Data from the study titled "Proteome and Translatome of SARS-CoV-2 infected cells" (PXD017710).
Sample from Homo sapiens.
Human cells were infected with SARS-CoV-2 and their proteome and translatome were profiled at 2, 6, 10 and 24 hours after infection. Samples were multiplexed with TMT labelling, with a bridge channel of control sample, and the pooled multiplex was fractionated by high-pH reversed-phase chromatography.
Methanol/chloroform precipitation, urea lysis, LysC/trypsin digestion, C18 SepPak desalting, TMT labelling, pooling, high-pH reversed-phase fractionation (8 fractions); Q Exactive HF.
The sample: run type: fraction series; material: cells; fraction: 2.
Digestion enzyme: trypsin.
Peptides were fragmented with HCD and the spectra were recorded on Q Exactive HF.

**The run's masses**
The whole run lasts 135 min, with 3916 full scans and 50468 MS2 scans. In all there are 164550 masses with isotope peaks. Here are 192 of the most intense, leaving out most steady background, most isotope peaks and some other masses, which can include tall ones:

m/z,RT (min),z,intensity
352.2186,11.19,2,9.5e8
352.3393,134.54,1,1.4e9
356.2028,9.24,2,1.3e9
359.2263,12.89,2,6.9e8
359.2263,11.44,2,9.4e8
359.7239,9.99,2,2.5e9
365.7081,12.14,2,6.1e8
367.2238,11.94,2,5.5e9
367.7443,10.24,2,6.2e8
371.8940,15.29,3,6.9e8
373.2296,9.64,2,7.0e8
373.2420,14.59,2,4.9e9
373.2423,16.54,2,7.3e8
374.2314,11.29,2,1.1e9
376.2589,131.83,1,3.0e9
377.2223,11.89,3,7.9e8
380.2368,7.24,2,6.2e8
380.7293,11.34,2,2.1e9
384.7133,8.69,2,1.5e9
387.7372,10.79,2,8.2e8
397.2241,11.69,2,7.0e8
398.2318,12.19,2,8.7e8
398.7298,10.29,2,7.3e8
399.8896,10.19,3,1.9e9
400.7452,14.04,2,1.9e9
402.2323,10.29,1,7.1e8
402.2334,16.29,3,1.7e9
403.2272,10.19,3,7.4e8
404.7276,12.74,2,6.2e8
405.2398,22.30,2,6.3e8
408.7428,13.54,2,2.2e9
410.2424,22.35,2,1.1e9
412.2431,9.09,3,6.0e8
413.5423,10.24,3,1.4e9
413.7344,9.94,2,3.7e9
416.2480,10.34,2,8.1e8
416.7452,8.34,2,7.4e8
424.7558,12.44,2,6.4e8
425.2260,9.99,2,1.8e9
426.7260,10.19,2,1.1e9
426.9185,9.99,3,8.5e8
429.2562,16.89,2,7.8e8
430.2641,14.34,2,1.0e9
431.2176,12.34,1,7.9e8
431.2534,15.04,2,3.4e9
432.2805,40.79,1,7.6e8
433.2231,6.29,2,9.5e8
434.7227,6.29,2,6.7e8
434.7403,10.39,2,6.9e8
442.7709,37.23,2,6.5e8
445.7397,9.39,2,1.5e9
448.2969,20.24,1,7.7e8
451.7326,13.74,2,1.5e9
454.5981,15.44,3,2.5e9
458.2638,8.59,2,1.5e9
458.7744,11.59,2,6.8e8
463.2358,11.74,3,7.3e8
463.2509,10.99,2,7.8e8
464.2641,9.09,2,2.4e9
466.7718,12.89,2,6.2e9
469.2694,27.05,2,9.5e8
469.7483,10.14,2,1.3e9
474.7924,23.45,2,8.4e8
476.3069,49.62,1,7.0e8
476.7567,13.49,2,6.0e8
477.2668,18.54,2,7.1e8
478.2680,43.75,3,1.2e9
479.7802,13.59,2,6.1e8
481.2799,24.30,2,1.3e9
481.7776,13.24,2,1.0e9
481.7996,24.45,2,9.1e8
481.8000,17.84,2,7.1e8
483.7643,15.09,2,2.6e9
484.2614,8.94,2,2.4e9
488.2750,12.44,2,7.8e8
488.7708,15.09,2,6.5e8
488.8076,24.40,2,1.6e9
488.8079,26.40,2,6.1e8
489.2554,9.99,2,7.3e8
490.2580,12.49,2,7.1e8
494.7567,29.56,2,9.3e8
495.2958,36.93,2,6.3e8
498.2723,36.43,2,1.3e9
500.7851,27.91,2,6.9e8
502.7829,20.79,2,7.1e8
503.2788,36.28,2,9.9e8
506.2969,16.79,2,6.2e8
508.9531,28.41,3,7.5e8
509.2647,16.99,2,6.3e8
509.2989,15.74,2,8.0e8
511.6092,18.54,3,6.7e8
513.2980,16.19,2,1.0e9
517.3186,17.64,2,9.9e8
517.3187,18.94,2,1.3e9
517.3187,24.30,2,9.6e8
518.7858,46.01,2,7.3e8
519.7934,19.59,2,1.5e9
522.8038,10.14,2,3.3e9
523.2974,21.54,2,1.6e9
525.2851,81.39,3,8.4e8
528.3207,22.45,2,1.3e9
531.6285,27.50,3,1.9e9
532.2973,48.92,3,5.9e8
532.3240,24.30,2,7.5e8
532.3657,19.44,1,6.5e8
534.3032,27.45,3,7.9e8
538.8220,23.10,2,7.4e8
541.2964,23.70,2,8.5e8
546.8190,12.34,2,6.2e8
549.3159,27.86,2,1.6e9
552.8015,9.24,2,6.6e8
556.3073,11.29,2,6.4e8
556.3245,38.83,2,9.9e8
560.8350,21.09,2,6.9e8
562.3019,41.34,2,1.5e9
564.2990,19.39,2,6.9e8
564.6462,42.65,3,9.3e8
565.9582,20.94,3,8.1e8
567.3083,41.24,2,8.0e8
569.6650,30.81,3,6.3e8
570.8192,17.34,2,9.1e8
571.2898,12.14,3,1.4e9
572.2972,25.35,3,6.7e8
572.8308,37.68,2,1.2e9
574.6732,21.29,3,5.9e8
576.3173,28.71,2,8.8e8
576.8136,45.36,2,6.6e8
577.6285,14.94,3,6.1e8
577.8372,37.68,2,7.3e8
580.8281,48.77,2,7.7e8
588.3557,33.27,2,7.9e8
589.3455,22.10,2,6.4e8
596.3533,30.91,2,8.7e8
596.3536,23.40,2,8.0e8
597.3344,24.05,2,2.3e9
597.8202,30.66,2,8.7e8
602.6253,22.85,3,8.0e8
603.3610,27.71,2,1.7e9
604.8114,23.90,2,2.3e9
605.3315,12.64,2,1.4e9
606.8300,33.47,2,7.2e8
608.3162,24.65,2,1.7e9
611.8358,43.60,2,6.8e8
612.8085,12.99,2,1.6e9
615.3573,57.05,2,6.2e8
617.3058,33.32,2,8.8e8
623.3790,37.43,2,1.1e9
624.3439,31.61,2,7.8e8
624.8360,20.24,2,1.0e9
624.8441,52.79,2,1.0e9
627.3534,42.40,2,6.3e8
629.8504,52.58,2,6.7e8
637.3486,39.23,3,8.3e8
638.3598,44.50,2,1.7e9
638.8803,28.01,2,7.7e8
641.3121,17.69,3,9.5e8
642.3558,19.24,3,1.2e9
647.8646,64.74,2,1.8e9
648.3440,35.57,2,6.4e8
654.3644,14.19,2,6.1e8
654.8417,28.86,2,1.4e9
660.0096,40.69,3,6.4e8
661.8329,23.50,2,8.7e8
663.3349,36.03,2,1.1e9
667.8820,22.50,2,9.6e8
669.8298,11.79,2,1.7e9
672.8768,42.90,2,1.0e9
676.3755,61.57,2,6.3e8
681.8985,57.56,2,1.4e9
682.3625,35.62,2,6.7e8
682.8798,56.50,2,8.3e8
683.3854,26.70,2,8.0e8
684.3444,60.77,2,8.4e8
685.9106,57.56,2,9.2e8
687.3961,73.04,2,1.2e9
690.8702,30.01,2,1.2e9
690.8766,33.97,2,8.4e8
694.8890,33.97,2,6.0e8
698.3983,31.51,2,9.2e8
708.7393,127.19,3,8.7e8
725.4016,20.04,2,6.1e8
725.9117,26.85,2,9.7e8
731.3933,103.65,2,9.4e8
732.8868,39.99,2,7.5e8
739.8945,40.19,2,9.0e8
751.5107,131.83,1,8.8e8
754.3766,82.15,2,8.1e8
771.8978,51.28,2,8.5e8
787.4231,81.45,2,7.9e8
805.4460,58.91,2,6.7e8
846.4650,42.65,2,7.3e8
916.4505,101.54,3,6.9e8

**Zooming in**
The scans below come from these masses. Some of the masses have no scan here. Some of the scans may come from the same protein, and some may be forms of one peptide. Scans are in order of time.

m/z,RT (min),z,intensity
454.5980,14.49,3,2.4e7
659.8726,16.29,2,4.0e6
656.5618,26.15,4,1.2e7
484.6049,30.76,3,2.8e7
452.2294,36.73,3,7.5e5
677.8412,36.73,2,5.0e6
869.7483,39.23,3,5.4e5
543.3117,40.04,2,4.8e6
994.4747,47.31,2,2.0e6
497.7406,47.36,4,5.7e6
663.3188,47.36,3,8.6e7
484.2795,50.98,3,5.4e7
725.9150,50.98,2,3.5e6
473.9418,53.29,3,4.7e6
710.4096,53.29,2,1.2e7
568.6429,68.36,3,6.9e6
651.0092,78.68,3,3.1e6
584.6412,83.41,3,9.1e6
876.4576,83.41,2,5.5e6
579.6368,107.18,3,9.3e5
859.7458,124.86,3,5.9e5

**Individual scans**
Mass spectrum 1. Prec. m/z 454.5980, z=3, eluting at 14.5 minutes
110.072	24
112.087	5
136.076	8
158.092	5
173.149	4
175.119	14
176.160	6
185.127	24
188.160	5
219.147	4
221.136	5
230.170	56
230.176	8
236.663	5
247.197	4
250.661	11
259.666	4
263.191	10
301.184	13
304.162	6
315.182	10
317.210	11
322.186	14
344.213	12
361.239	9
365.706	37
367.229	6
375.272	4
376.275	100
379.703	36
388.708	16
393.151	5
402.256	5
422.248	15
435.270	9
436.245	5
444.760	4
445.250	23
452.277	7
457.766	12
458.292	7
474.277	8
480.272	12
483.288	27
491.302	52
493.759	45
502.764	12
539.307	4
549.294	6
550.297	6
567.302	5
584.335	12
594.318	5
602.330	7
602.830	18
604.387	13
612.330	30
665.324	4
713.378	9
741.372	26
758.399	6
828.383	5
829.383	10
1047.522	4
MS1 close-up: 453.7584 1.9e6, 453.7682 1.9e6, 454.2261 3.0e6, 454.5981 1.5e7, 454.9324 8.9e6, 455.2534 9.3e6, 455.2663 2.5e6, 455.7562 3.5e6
Best match: [+229.1629]-NREELDK[+229.1629]
How sure: 0.99
Protein: Keratin, type I cytoskeletal 18 (KRT18, P05783) (or a close relative)
Peaks accounted for: 376.275 = y1 +K[+229.1629], 491.302 = y2 +D, 604.387 = y3 +L, 344.213 = b1 +[+229.1629]-N, 250.661 = b2 2+ +R, 315.182 = b3 2+ +E, 758.399 = b4 +E, 379.703 = b4 2+, 436.245 = b5 2+ +L, 493.759 = b6 2+ +D, 474.277 = y2-NH3, 483.288 = b2-NH3, 612.330 = b3-NH3, 741.372 = b4-NH3, 112.087 = R-NH3 immonium, 230.170 = whole tag

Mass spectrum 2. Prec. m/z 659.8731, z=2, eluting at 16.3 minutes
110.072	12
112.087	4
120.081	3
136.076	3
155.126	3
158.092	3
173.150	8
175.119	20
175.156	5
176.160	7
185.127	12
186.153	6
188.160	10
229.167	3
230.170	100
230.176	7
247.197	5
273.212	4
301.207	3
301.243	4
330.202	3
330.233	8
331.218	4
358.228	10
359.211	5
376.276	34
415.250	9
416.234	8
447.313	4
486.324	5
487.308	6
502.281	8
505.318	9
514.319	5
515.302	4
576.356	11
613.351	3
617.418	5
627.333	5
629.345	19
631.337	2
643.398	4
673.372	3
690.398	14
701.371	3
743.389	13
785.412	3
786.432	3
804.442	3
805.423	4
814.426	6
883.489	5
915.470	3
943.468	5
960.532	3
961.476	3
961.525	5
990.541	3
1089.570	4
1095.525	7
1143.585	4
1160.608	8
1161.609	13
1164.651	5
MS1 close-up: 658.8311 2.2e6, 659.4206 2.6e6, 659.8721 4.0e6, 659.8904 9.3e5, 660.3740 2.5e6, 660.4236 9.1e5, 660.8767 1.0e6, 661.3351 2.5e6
Best match: [+229.1629]-QGVN[+0.9840]NAEK[+229.1629]
How sure: 0.75
Competing matches: [+229.1629]-Q[+0.9840]GVNNAEK[+229.1629] 0.20
Protein: Glutaminase kidney isoform, mitochondrial (GLS, O94925)
Peaks accounted for (best match): 376.276 = y1 +K[+229.1629], 505.318 = y2 +E, 576.356 = y3 +A, 690.398 = y4 +N, 805.423 = y5 +N[+0.9840], 358.228 = b1 +[+229.1629]-Q, 415.250 = b2 +G, 514.319 = b3 +V, 629.345 = b4 +N[+0.9840], 743.389 = b5 +N, 814.426 = b6 +A, 943.468 = b7 +E, 487.308 = y2-H2O, 673.372 = y4-NH3, 330.233 = a1, 486.324 = a3, 786.432 = a6, 915.470 = a7, 230.170 = whole tag

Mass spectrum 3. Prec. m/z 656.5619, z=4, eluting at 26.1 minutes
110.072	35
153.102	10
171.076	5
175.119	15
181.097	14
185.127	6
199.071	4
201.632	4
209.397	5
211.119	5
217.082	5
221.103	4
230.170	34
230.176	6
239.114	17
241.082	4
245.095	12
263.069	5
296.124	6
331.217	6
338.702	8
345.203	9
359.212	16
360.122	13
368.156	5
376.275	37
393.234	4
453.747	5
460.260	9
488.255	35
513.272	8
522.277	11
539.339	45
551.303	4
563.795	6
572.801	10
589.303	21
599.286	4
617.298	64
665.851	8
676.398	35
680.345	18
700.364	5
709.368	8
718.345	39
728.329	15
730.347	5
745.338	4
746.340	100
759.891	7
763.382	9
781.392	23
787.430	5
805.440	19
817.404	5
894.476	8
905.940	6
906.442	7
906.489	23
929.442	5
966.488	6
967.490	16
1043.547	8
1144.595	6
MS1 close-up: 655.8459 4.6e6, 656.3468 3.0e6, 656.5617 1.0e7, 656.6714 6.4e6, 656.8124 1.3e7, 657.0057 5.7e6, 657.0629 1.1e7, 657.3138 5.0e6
Best match: [+229.1629]-EEEEPM[+15.9949]DTSSVTHTEHYK[+229.1629]
How sure: 0.99
Protein: Heterogeneous nuclear ribonucleoprotein R (HNRNPR, O43390)
Peaks accounted for: 376.275 = y1 +K[+229.1629], 539.339 = y2 +Y, 676.398 = y3 +H, 338.702 = y3 2+, 805.440 = y4 +E, 906.489 = y5 +T, 453.747 = y5 2+, 1043.547 = y6 +H, 522.277 = y6 2+, 1144.595 = y7 +T, 572.801 = y7 2+, 665.851 = y9 2+ +SV, 709.368 = y10 2+ +S, 759.891 = y11 2+ +T, 817.404 = y12 2+ +D, 359.212 = b1 +[+229.1629]-E, 488.255 = b2 +E, 617.298 = b3 +E, 746.340 = b4 +E, 787.430 = y4-H2O, 513.272 = y6-H2O 2+, 563.795 = y7-H2O 2+, 700.364 = y10-H2O 2+, 599.286 = b3-H2O, 728.329 = b4-H2O, 331.217 = a1, 460.260 = a2, 589.303 = a3, 718.345 = a4, 199.071 = DT-H2O internal, 211.119 = TH-CO internal, 217.082 = DT internal, 221.103 = TH-H2O internal, 239.114 = TH internal, 245.095 = PM[+15.9949] internal, 263.069 = M[+15.9949]D internal, 360.122 = PM[+15.9949]D internal, 368.156 = HTE internal, 110.072 = H immonium, 230.170 = whole tag

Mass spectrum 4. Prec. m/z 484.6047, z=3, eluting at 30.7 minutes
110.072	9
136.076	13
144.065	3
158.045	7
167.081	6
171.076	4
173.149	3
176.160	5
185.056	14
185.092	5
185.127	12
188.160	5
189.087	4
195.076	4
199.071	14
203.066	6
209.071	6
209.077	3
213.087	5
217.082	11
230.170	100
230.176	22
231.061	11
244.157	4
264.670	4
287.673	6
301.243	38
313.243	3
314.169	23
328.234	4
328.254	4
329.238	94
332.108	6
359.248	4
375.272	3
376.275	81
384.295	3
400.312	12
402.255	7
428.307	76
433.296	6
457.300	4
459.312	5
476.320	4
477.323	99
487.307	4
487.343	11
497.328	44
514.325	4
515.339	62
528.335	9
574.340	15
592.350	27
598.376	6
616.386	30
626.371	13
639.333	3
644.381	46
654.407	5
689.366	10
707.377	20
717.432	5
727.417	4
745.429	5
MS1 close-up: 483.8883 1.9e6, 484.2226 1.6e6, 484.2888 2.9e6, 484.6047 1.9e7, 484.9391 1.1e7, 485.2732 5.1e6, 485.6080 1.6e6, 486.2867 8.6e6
Best match: [+229.1629]-VVSETN[+0.9840]DTK[+229.1629]
How sure: 0.99
Protein: Keratin, type I cytoskeletal 18 (KRT18, P05783) (or a close relative)
Peaks accounted for: 376.275 = y1 +K[+229.1629], 477.323 = y2 +T, 592.350 = y3 +D, 707.377 = y4 +N[+0.9840], 329.238 = b1 +[+229.1629]-V, 428.307 = b2 +V, 515.339 = b3 +S, 644.381 = b4 +E, 745.429 = b5 +T, 359.248 = y1-NH3, 459.312 = y2-H2O, 574.340 = y3-H2O, 287.673 = y3-H2O 2+, 689.366 = y4-H2O, 497.328 = b3-H2O, 626.371 = b4-H2O, 727.417 = b5-H2O, 301.243 = a1, 400.312 = a2, 487.343 = a3, 616.386 = a4, 717.432 = a5, 189.087 = SE-CO internal, 199.071 = SE-H2O internal, 203.066 = N[+0.9840]D-CO internal, 217.082 = SE internal, 231.061 = N[+0.9840]D internal, 332.108 = TN[+0.9840]D internal, 230.170 = whole tag

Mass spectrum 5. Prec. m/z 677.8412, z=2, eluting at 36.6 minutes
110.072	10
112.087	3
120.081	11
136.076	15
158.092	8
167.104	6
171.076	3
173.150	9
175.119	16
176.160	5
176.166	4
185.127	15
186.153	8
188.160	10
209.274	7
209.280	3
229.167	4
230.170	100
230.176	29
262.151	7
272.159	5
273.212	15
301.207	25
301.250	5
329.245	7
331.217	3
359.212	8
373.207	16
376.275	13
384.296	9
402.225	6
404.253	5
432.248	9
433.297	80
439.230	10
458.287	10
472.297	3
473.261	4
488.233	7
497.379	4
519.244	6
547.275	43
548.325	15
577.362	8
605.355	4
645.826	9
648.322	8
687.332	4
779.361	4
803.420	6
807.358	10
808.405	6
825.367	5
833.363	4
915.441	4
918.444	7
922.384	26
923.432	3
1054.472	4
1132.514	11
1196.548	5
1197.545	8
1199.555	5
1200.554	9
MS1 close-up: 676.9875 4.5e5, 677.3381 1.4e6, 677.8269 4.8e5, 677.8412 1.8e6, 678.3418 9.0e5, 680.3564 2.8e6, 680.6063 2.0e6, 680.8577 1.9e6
Best match: [+229.1629]-AMDEMN[+0.9840]GK[+229.1629]
How sure: 0.99
Protein: Heterogeneous nuclear ribonucleoprotein R (HNRNPR, O43390)
Peaks accounted for: 376.275 = y1 +K[+229.1629], 433.297 = y2 +G, 548.325 = y3 +N[+0.9840], 808.405 = y5 +EM, 923.432 = y6 +D, 1054.472 = y7 +M, 301.207 = b1 +[+229.1629]-A, 432.248 = b2 +M, 547.275 = b3 +D, 807.358 = b5 +EM, 922.384 = b6 +N[+0.9840], 273.212 = a1, 404.253 = a2, 779.361 = a5, 230.170 = whole tag

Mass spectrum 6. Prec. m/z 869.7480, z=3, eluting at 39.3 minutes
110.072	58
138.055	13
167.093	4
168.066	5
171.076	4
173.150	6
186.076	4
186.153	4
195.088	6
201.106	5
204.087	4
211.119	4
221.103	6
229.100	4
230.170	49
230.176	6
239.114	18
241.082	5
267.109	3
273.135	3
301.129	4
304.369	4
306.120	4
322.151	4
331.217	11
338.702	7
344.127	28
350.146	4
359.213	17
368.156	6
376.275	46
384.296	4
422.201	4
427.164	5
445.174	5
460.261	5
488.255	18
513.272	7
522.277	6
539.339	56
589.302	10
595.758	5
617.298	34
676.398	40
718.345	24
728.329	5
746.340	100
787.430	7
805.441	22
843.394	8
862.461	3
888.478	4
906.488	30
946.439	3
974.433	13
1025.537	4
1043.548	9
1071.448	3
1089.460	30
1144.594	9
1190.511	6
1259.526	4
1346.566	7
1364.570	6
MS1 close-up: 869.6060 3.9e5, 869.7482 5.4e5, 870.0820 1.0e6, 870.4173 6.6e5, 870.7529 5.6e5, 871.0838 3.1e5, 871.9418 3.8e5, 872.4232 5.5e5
Compared with scan 3, this peptide measures about 16.00 Da lighter. Recurring here: that scan's y2, y3, y3 2+, y4, y5, y6, y6 2+ and y7.
Best match: [+229.1629]-EEEEPMDTSSVTHTEHYK[+229.1629]
How sure: 0.99
Protein: Heterogeneous nuclear ribonucleoprotein R (HNRNPR, O43390)
Peaks accounted for: 376.275 = y1 +K[+229.1629], 539.339 = y2 +Y, 676.398 = y3 +H, 338.702 = y3 2+, 805.441 = y4 +E, 906.488 = y5 +T, 1043.548 = y6 +H, 522.277 = y6 2+, 1144.594 = y7 +T, 359.213 = b1 +[+229.1629]-E, 488.255 = b2 +E, 617.298 = b3 +E, 746.340 = b4 +E, 843.394 = b5 +P, 974.433 = b6 +M, 1089.460 = b7 +D, 1190.511 = b8 +T, 1364.570 = b10 +SS, 787.430 = y4-H2O, 888.478 = y5-H2O, 1025.537 = y6-H2O, 513.272 = y6-H2O 2+, 728.329 = b4-H2O, 1071.448 = b7-H2O, 1259.526 = b9-H2O, 1346.566 = b10-H2O, 331.217 = a1, 460.261 = a2, 589.302 = a3, 718.345 = a4, 946.439 = a6, 201.106 = PM-CO internal, 211.119 = TH-CO internal, 221.103 = TH-H2O internal, 229.100 = PM internal, 239.114 = TH internal, 267.109 = EH internal, 273.135 = HY-CO internal, 301.129 = HY internal, 344.127 = PMD internal, 350.146 = HTE-H2O internal, 368.156 = HTE internal, 445.174 = PMDT internal, 110.072 = H immonium, 230.170 = whole tag

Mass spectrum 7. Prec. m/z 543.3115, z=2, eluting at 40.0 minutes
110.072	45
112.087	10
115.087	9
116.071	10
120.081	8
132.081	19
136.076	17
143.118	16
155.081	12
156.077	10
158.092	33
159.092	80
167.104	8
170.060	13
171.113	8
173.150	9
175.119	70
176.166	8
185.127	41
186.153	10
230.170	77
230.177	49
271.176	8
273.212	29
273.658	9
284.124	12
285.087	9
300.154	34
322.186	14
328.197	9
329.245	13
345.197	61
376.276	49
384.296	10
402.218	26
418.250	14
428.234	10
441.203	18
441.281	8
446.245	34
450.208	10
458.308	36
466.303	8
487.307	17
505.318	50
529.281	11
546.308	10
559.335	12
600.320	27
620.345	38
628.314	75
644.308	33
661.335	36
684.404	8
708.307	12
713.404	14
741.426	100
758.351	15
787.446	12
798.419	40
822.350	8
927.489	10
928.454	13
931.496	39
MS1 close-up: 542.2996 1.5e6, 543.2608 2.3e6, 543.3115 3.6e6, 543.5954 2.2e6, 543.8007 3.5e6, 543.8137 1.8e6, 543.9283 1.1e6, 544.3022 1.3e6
Best match: [+229.1629]-DGPEIGLR
How sure: 0.99
Protein: Diacylglycerol kinase alpha (DGKA, P23743)
Peaks accounted for: 175.119 = y1 +R, 458.308 = y4 +IGL, 684.404 = y6 +PE, 741.426 = y7 +G, 345.197 = b1 +[+229.1629]-D, 402.218 = b2 +G, 628.314 = b4 +PE, 798.419 = b6 +IG, 158.092 = y1-NH3, 271.176 = y2-NH3, 328.197 = y3-NH3, 441.281 = y4-NH3, 600.320 = a4, 284.124 = GPE internal, 300.154 = EIG internal, 112.087 = R-NH3 immonium, 230.170 = whole tag

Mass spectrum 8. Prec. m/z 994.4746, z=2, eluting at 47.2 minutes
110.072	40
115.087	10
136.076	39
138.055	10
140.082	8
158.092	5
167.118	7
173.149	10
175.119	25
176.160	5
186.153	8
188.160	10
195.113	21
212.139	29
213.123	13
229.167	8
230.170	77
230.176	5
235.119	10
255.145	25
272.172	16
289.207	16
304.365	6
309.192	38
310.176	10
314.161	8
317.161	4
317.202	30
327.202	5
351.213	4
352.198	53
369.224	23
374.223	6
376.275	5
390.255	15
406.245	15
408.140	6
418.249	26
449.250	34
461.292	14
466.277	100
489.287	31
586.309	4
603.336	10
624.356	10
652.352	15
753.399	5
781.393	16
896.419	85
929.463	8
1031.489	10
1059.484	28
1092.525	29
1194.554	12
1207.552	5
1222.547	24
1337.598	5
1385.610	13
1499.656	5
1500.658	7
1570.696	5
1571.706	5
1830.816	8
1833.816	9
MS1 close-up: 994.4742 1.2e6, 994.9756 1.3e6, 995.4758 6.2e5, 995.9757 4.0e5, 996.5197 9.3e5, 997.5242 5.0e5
Best match: [+229.1629]-STAYEDYYYHPPPR
How sure: 0.99
Protein: Heterogeneous nuclear ribonucleoprotein R (HNRNPR, O43390)
Peaks accounted for: 175.119 = y1 +R, 272.172 = y2 +P, 369.224 = y3 +P, 466.277 = y4 +P, 603.336 = y5 +H, 929.463 = y7 +YY, 1092.525 = y8 +Y, 1207.552 = y9 +D, 1499.656 = y11 +YE, 1570.696 = y12 +A, 317.202 = b1 +[+229.1629]-S, 418.249 = b2 +T, 489.287 = b3 +A, 652.352 = b4 +Y, 781.393 = b5 +E, 896.419 = b6 +D, 1059.484 = b7 +Y, 1222.547 = b8 +Y, 1385.610 = b9 +Y, 158.092 = y1-NH3, 255.145 = y2-NH3, 351.213 = y3-H2O, 352.198 = y3-NH3, 449.250 = y4-NH3, 586.309 = y5-NH3, 289.207 = a1, 390.255 = a2, 461.292 = a3, 624.356 = a4, 753.399 = a5, 1031.489 = a7, 1194.554 = a8, 167.118 = PP-CO internal, 195.113 = PP internal, 235.119 = HP internal, 408.140 = YED internal, 110.072 = H immonium, 136.076 = Y immonium, 230.170 = whole tag, 1500.658 = y11 isotope, 1571.706 = y12 isotope

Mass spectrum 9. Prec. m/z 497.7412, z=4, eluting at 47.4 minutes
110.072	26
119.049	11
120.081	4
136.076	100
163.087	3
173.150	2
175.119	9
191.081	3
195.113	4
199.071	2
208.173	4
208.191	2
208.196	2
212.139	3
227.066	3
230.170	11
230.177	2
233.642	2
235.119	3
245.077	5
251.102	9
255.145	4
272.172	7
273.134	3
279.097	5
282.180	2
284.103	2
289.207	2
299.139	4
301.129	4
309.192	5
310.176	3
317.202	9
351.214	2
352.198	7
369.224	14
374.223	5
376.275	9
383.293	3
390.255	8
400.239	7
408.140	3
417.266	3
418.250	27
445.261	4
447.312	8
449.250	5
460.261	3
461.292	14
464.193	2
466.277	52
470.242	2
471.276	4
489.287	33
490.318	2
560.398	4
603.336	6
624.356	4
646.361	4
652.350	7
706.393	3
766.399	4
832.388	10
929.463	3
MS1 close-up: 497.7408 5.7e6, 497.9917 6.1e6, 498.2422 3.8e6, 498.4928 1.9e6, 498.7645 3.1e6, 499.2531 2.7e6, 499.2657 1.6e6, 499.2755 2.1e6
Same neutral mass as scan 8, in a different charge state and at about the same time. The peaks in common include scan 8's b3, b4, y1, y2, y3, y4, y5 and y7.
Best match: [+229.1629]-STAYEDYYYHPPPR
How sure: 0.99
Protein: Heterogeneous nuclear ribonucleoprotein R (HNRNPR, O43390)
Peaks accounted for: 175.119 = y1 +R, 272.172 = y2 +P, 369.224 = y3 +P, 466.277 = y4 +P, 233.642 = y4 2+, 603.336 = y5 +H, 766.399 = y6 +Y, 929.463 = y7 +Y, 317.202 = b1 +[+229.1629]-S, 418.250 = b2 +T, 489.287 = b3 +A, 652.350 = b4 +Y, 255.145 = y2-NH3, 351.214 = y3-H2O, 352.198 = y3-NH3, 449.250 = y4-NH3, 400.239 = b2-H2O, 471.276 = b3-H2O, 289.207 = a1, 390.255 = a2, 461.292 = a3, 624.356 = a4, 195.113 = PP internal, 227.066 = ED-H2O internal, 235.119 = HP internal, 245.077 = ED internal, 251.102 = DY-CO internal, 273.134 = YH-CO internal, 279.097 = DY internal, 301.129 = YH internal, 408.140 = YED internal, 464.193 = YYH internal, 110.072 = H immonium, 136.076 = Y immonium, 230.170 = whole tag

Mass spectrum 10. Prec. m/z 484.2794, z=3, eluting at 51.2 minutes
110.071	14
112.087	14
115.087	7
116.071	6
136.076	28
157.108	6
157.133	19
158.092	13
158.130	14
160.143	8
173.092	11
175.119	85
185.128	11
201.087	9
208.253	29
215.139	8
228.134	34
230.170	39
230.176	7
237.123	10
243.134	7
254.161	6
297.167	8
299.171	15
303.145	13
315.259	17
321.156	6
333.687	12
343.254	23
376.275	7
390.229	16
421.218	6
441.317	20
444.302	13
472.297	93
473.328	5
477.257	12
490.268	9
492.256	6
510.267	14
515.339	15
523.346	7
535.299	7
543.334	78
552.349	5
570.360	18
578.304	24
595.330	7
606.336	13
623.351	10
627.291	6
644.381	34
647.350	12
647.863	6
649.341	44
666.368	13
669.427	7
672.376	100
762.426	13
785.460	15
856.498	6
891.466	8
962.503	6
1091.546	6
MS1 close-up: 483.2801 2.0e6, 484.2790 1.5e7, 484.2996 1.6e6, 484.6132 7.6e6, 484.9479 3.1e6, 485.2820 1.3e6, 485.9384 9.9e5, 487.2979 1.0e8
Best match: [+229.1629]-LEAEIATYRR
How sure: 0.99
Protein: Keratin, type I cytoskeletal 18 (KRT18, P05783) (or a close relative)
Peaks accounted for: 175.119 = y1 +R, 595.330 = y4 +TYR, 666.368 = y5 +A, 333.687 = y5 2+, 390.229 = y6 2+ +I, 490.268 = y8 2+ +AE, 343.254 = b1 +[+229.1629]-L, 472.297 = b2 +E, 543.334 = b3 +A, 672.376 = b4 +E, 785.460 = b5 +I, 856.498 = b6 +A, 157.108 = y1-H2O, 158.092 = y1-NH3, 477.257 = y3-NH3, 578.304 = y4-NH3, 649.341 = y5-NH3, 762.426 = y6-NH3, 891.466 = y7-NH3, 962.503 = y8-NH3, 1091.546 = y9-NH3, 315.259 = a1, 444.302 = a2, 515.339 = a3, 644.381 = a4, 157.133 = IA-CO internal, 173.092 = AT internal, 185.128 = IA internal, 201.087 = EA internal, 215.139 = EI-CO internal, 243.134 = EI internal, 421.218 = TYR internal, 492.256 = ATYR internal, 112.087 = R-NH3 immonium, 136.076 = Y immonium, 230.170 = whole tag

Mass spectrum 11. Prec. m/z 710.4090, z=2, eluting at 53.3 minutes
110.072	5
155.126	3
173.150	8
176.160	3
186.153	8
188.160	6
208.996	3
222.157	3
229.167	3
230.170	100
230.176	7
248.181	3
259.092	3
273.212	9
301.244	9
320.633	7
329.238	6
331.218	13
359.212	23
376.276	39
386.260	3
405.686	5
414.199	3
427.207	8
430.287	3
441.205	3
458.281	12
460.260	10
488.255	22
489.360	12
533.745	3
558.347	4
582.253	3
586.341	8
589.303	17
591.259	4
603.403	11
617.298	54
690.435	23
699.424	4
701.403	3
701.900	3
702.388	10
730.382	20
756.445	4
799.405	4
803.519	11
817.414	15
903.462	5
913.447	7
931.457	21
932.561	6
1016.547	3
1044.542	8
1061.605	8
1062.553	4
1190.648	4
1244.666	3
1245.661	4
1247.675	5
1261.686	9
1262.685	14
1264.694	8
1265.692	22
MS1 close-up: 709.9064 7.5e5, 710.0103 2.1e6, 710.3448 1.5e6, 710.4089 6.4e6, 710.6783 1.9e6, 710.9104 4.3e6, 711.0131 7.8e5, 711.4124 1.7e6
Best match: [+229.1629]-EEEISNLK[+229.1629]
How sure: 0.99
Protein: Rho-associated protein kinase 1 (ROCK1, Q13464)
Peaks accounted for: 376.276 = y1 +K[+229.1629], 489.360 = y2 +L, 603.403 = y3 +N, 690.435 = y4 +S, 803.519 = y5 +I, 932.561 = y6 +E, 1061.605 = y7 +E, 359.212 = b1 +[+229.1629]-E, 488.255 = b2 +E, 617.298 = b3 +E, 730.382 = b4 +I, 817.414 = b5 +S, 931.457 = b6 +N, 1044.542 = b7 +L, 799.405 = b5-H2O, 913.447 = b6-H2O, 331.218 = a1, 460.260 = a2, 589.303 = a3, 702.388 = a4, 903.462 = a6, 1016.547 = a7, 701.403 = parent-H2O 2+, 701.900 = parent-NH3 2+, 259.092 = EE internal, 230.170 = whole tag

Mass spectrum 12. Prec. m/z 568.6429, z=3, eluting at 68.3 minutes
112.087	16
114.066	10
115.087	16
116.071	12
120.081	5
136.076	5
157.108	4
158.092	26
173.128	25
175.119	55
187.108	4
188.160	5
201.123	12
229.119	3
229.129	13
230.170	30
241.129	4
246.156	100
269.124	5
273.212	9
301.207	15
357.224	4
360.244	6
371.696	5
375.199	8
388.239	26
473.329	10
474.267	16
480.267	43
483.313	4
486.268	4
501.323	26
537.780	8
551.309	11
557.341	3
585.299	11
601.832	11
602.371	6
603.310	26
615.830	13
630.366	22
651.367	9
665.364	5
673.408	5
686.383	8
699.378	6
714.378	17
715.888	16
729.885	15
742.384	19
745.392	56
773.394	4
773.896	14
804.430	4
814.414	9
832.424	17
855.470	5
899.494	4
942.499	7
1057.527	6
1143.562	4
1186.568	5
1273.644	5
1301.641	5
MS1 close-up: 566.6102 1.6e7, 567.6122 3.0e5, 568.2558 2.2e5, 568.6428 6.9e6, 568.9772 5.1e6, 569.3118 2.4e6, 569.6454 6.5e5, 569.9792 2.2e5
Best match: [+229.1629]-ASLEN[+0.9840]SLREVEAR
How sure: 0.99
Protein: Keratin, type I cytoskeletal 18 (KRT18, P05783) (or a close relative)
Peaks accounted for: 175.119 = y1 +R, 246.156 = y2 +A, 375.199 = y3 +E, 474.267 = y4 +V, 603.310 = y5 +E, 480.267 = y8 2+ +SLR, 537.780 = y9 2+ +N[+0.9840], 301.207 = b1 +[+229.1629]-A, 388.239 = b2 +S, 501.323 = b3 +L, 630.366 = b4 +E, 745.392 = b5 +N[+0.9840], 832.424 = b6 +S, 551.309 = b8 2+ +LR, 615.830 = b9 2+ +E, 665.364 = b10 2+ +V, 729.885 = b11 2+ +E, 157.108 = y1-H2O, 158.092 = y1-NH3, 229.129 = y2-NH3, 585.299 = y5-H2O, 742.384 = y6-NH3, 371.696 = y6-NH3 2+, 855.470 = y7-NH3, 942.499 = y8-NH3, 1057.527 = y9-NH3, 1186.568 = y10-NH3, 483.313 = b3-H2O, 814.414 = b6-H2O, 273.212 = a1, 360.244 = a2, 473.329 = a3, 602.371 = a4, 804.430 = a6, 173.128 = SL-CO internal, 201.123 = SL internal, 229.119 = EV internal, 357.224 = SLR internal, 486.268 = SLRE internal, 112.087 = R-NH3 immonium, 230.170 = whole tag

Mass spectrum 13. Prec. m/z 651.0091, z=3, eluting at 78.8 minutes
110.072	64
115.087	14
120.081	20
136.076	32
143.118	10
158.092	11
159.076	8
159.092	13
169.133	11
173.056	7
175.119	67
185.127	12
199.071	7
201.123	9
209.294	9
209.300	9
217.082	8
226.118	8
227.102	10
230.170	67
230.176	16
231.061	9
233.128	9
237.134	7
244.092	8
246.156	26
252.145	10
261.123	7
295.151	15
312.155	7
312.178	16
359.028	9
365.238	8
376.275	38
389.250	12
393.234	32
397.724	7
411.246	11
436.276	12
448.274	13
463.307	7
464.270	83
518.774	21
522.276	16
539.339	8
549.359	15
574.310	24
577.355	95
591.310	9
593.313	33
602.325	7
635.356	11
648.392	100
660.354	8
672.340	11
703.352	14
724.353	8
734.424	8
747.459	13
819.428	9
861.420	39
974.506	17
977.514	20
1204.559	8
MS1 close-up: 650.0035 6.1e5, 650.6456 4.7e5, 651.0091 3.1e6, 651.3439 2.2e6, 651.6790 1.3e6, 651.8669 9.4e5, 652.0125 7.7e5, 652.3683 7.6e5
Best match: [+229.1629]-YAIAVN[+0.9840]DLGTEYVHR
How sure: 0.95
Protein: Glutaminase kidney isoform, mitochondrial (GLS, O94925)
Peaks accounted for: 175.119 = y1 +R, 312.178 = y2 +H, 411.246 = y3 +V, 574.310 = y4 +Y, 703.352 = y5 +E, 861.420 = y7 +GT, 974.506 = y8 +L, 1204.559 = y10 +N[+0.9840]D, 393.234 = b1 +[+229.1629]-Y, 464.270 = b2 +A, 577.355 = b3 +I, 648.392 = b4 +A, 747.459 = b5 +V, 977.514 = b7 +N[+0.9840]D, 158.092 = y1-NH3, 295.151 = y2-NH3, 365.238 = a1, 436.276 = a2, 549.359 = a3, 159.076 = GT internal, 185.127 = AI internal, 231.061 = N[+0.9840]D internal, 237.134 = VH internal, 110.072 = H immonium, 136.076 = Y immonium, 230.170 = whole tag

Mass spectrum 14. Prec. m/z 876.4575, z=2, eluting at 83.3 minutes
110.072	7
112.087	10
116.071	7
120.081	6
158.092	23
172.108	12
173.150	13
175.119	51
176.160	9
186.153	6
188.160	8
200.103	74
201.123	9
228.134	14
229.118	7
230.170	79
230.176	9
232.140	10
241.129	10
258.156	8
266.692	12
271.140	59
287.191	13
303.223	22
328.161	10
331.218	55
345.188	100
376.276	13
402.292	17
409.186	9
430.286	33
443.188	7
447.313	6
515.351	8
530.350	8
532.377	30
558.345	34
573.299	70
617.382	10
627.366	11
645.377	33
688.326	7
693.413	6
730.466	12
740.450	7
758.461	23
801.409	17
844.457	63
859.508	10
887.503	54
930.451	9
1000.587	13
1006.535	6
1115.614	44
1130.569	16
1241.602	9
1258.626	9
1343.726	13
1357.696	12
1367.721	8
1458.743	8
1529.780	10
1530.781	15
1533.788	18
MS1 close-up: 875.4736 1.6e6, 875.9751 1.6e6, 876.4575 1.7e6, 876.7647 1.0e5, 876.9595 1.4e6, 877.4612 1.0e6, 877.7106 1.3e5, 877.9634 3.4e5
Best match: [+229.1629]-TVQSLEIDLDSM[+15.9949]R
How sure: 0.99
Protein: Keratin, type I cytoskeletal 18 (KRT18, P05783) (or a close relative)
Peaks accounted for: 175.119 = y1 +R, 409.186 = y3 +SM[+15.9949], 331.218 = b1 +[+229.1629]-T, 430.286 = b2 +V, 558.345 = b3 +Q, 645.377 = b4 +S, 758.461 = b5 +L, 887.503 = b6 +E, 1000.587 = b7 +I, 1115.614 = b8 +D, 1343.726 = b10 +LD, 158.092 = y1-NH3, 258.156 = y2-CH4SO, 345.188 = y3-CH4SO, 573.299 = y5-CH4SO, 688.326 = y6-CH4SO, 801.409 = y7-CH4SO, 930.451 = y8-CH4SO, 1130.569 = y10-CH4SO, 1258.626 = y11-CH4SO, 1357.696 = y12-CH4SO, 627.366 = b4-H2O, 740.450 = b5-H2O, 303.223 = a1, 402.292 = a2, 530.350 = a3, 617.382 = a4, 730.466 = a5, 859.508 = a6, 844.457 = parent-CH4SO 2+, 112.087 = R-NH3 immonium, 230.170 = whole tag

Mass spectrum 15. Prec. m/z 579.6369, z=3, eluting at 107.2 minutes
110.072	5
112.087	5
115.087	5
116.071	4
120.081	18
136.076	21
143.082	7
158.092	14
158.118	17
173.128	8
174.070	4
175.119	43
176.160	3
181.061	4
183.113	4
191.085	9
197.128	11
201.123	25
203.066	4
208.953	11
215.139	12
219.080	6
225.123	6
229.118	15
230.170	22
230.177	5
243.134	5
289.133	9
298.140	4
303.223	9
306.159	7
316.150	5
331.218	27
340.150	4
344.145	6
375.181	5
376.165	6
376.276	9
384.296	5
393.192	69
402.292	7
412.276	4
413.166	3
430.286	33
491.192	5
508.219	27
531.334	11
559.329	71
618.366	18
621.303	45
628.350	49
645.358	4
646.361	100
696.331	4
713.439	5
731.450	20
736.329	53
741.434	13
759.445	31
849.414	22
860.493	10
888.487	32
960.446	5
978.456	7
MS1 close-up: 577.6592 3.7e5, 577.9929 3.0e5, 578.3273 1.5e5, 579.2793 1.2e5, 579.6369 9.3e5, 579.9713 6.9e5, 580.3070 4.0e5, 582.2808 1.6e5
Against scan 14, this peptide measures about 15.01 Da lighter. Recurring here: scan 14's b1, b2 and y1.
Best match: [+229.1629]-TVQ[+0.9840]SLEIDLDSMR
How sure: 0.99
Protein: Keratin, type I cytoskeletal 18 (KRT18, P05783) (or a close relative)
Peaks accounted for: 175.119 = y1 +R, 306.159 = y2 +M, 393.192 = y3 +S, 508.219 = y4 +D, 621.303 = y5 +L, 736.329 = y6 +D, 849.414 = y7 +I, 978.456 = y8 +E, 331.218 = b1 +[+229.1629]-T, 430.286 = b2 +V, 559.329 = b3 +Q[+0.9840], 646.361 = b4 +S, 759.445 = b5 +L, 888.487 = b6 +E, 158.092 = y1-NH3, 289.133 = y2-NH3, 375.181 = y3-H2O, 376.165 = y3-NH3, 491.192 = y4-NH3, 960.446 = y8-H2O, 412.276 = b2-H2O, 628.350 = b4-H2O, 741.434 = b5-H2O, 303.223 = a1, 402.292 = a2, 531.334 = a3, 618.366 = a4, 731.450 = a5, 860.493 = a6, 173.128 = SL-CO internal, 183.113 = SL-H2O internal, 191.085 = SM-CO internal, 201.123 = SL internal, 203.066 = DS internal, 215.139 = LE-CO internal, 219.080 = SM internal, 225.123 = LE-H2O internal, 229.118 = VQ[+0.9840] internal, 243.134 = LE internal, 298.140 = VQ[+0.9840]S-H2O internal, 316.150 = VQ[+0.9840]S internal, 344.145 = DLD internal, 112.087 = R-NH3 immonium, 230.170 = whole tag

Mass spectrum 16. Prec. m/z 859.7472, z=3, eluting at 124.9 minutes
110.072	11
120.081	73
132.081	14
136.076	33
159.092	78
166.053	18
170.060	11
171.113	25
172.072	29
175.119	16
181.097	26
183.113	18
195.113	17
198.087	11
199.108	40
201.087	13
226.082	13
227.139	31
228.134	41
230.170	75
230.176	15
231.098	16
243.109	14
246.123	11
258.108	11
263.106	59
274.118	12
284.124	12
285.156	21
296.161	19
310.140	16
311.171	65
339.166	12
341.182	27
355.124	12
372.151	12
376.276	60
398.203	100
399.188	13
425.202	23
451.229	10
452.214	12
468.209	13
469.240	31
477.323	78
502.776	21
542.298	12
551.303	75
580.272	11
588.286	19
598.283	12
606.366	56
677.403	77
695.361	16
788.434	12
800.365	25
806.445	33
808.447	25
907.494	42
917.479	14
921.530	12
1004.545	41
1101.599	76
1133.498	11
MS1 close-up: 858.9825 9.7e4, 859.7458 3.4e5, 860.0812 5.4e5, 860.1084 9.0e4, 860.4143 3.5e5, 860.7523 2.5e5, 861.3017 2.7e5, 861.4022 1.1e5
Best match: [+42.0106]-ALNGAEVDDFSWEPPTEAETK[+229.1629]
How sure: 0.99
Protein: Protein ZNRD2 (ZNRD2, O60232)
Peaks accounted for: 376.276 = y1 +K[+229.1629], 477.323 = y2 +T, 606.366 = y3 +E, 677.403 = y4 +A, 806.445 = y5 +E, 907.494 = y6 +T, 1004.545 = y7 +P, 502.776 = y7 2+, 1101.599 = y8 +P, 551.303 = y8 2+, 227.139 = b2 +[+42.0106]-AL, 341.182 = b3 +N, 398.203 = b4 +G, 469.240 = b5 +A, 598.283 = b6 +E, 788.434 = y5-H2O, 542.298 = y8-H2O 2+, 451.229 = b5-H2O, 452.214 = b5-NH3, 580.272 = b6-H2O, 171.113 = PT-CO internal, 172.072 = NG internal, 181.097 = PT-H2O internal, 195.113 = PP internal, 199.108 = PT internal, 201.087 = AE internal, 228.134 = LN internal, 231.098 = TE internal, 243.109 = NGA internal, 246.123 = SW-CO internal, 258.108 = GAE internal, 274.118 = SW internal, 285.156 = LNG internal, 296.161 = PPT internal, 372.151 = NGAE internal, 399.188 = PTEA internal, 425.202 = EPPT internal, 120.081 = F immonium, 159.092 = W immonium, 230.170 = whole tag

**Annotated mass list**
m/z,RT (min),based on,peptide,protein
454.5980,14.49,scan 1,[+229.1629]-NREELDK[+229.1629],KRT18 (or a close relative)
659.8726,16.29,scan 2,[+229.1629]-QGVN[+0.9840]NAEK[+229.1629] (site uncertain),GLS
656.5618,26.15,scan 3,[+229.1629]-EEEEPM[+15.9949]DTSSVTHTEHYK[+229.1629],HNRNPR
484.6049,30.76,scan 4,[+229.1629]-VVSETN[+0.9840]DTK[+229.1629],KRT18 (or a close relative)
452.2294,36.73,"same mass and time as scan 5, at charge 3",[+229.1629]-AMDEMN[+0.9840]GK[+229.1629],HNRNPR
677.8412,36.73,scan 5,[+229.1629]-AMDEMN[+0.9840]GK[+229.1629],HNRNPR
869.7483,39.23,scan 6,[+229.1629]-EEEEPMDTSSVTHTEHYK[+229.1629],HNRNPR
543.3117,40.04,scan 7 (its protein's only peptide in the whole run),[+229.1629]-DGPEIGLR,DGKA (rests on one peptide)
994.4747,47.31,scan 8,[+229.1629]-STAYEDYYYHPPPR,HNRNPR
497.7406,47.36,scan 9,[+229.1629]-STAYEDYYYHPPPR,HNRNPR
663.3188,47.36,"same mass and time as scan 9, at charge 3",[+229.1629]-STAYEDYYYHPPPR,HNRNPR
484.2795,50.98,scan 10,[+229.1629]-LEAEIATYRR,KRT18 (or a close relative)
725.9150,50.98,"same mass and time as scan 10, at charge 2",[+229.1629]-LEAEIATYRR,KRT18 (or a close relative)
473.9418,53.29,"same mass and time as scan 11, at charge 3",[+229.1629]-EEEISNLK[+229.1629],ROCK1
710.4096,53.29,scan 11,[+229.1629]-EEEISNLK[+229.1629],ROCK1
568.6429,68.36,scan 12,[+229.1629]-ASLEN[+0.9840]SLREVEAR,KRT18 (or a close relative)
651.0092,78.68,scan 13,[+229.1629]-YAIAVN[+0.9840]DLGTEYVHR,GLS
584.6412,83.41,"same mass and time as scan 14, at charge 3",[+229.1629]-TVQSLEIDLDSM[+15.9949]R,KRT18 (or a close relative)
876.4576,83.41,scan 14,[+229.1629]-TVQSLEIDLDSM[+15.9949]R,KRT18 (or a close relative)
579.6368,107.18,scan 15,[+229.1629]-TVQ[+0.9840]SLEIDLDSMR,KRT18 (or a close relative)
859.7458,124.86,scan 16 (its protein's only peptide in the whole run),[+42.0106]-ALNGAEVDDFSWEPPTEAETK[+229.1629],ZNRD2 (rests on one peptide)

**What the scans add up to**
- Scans 1, 4, 10, 12, 14 and 15: 5 peptides of Keratin, type I cytoskeletal 18 (KRT18, P05783). These scans cover residues 263-269, 302-314, 318-330, 373-382 and 418-426 of its 430 residues. 1 of the peptides could also come from a close relative.
- Scans 2 and 13: 2 peptides of Glutaminase kidney isoform, mitochondrial (GLS, O94925). These scans cover residues 293-307 and 347-354 of its 669 residues.
- Scans 3, 5, 6, 8 and 9: 3 peptides of Heterogeneous nuclear ribonucleoprotein R (HNRNPR, O43390). These scans cover residues 14-31, 390-397 and 428-441 of its 633 residues.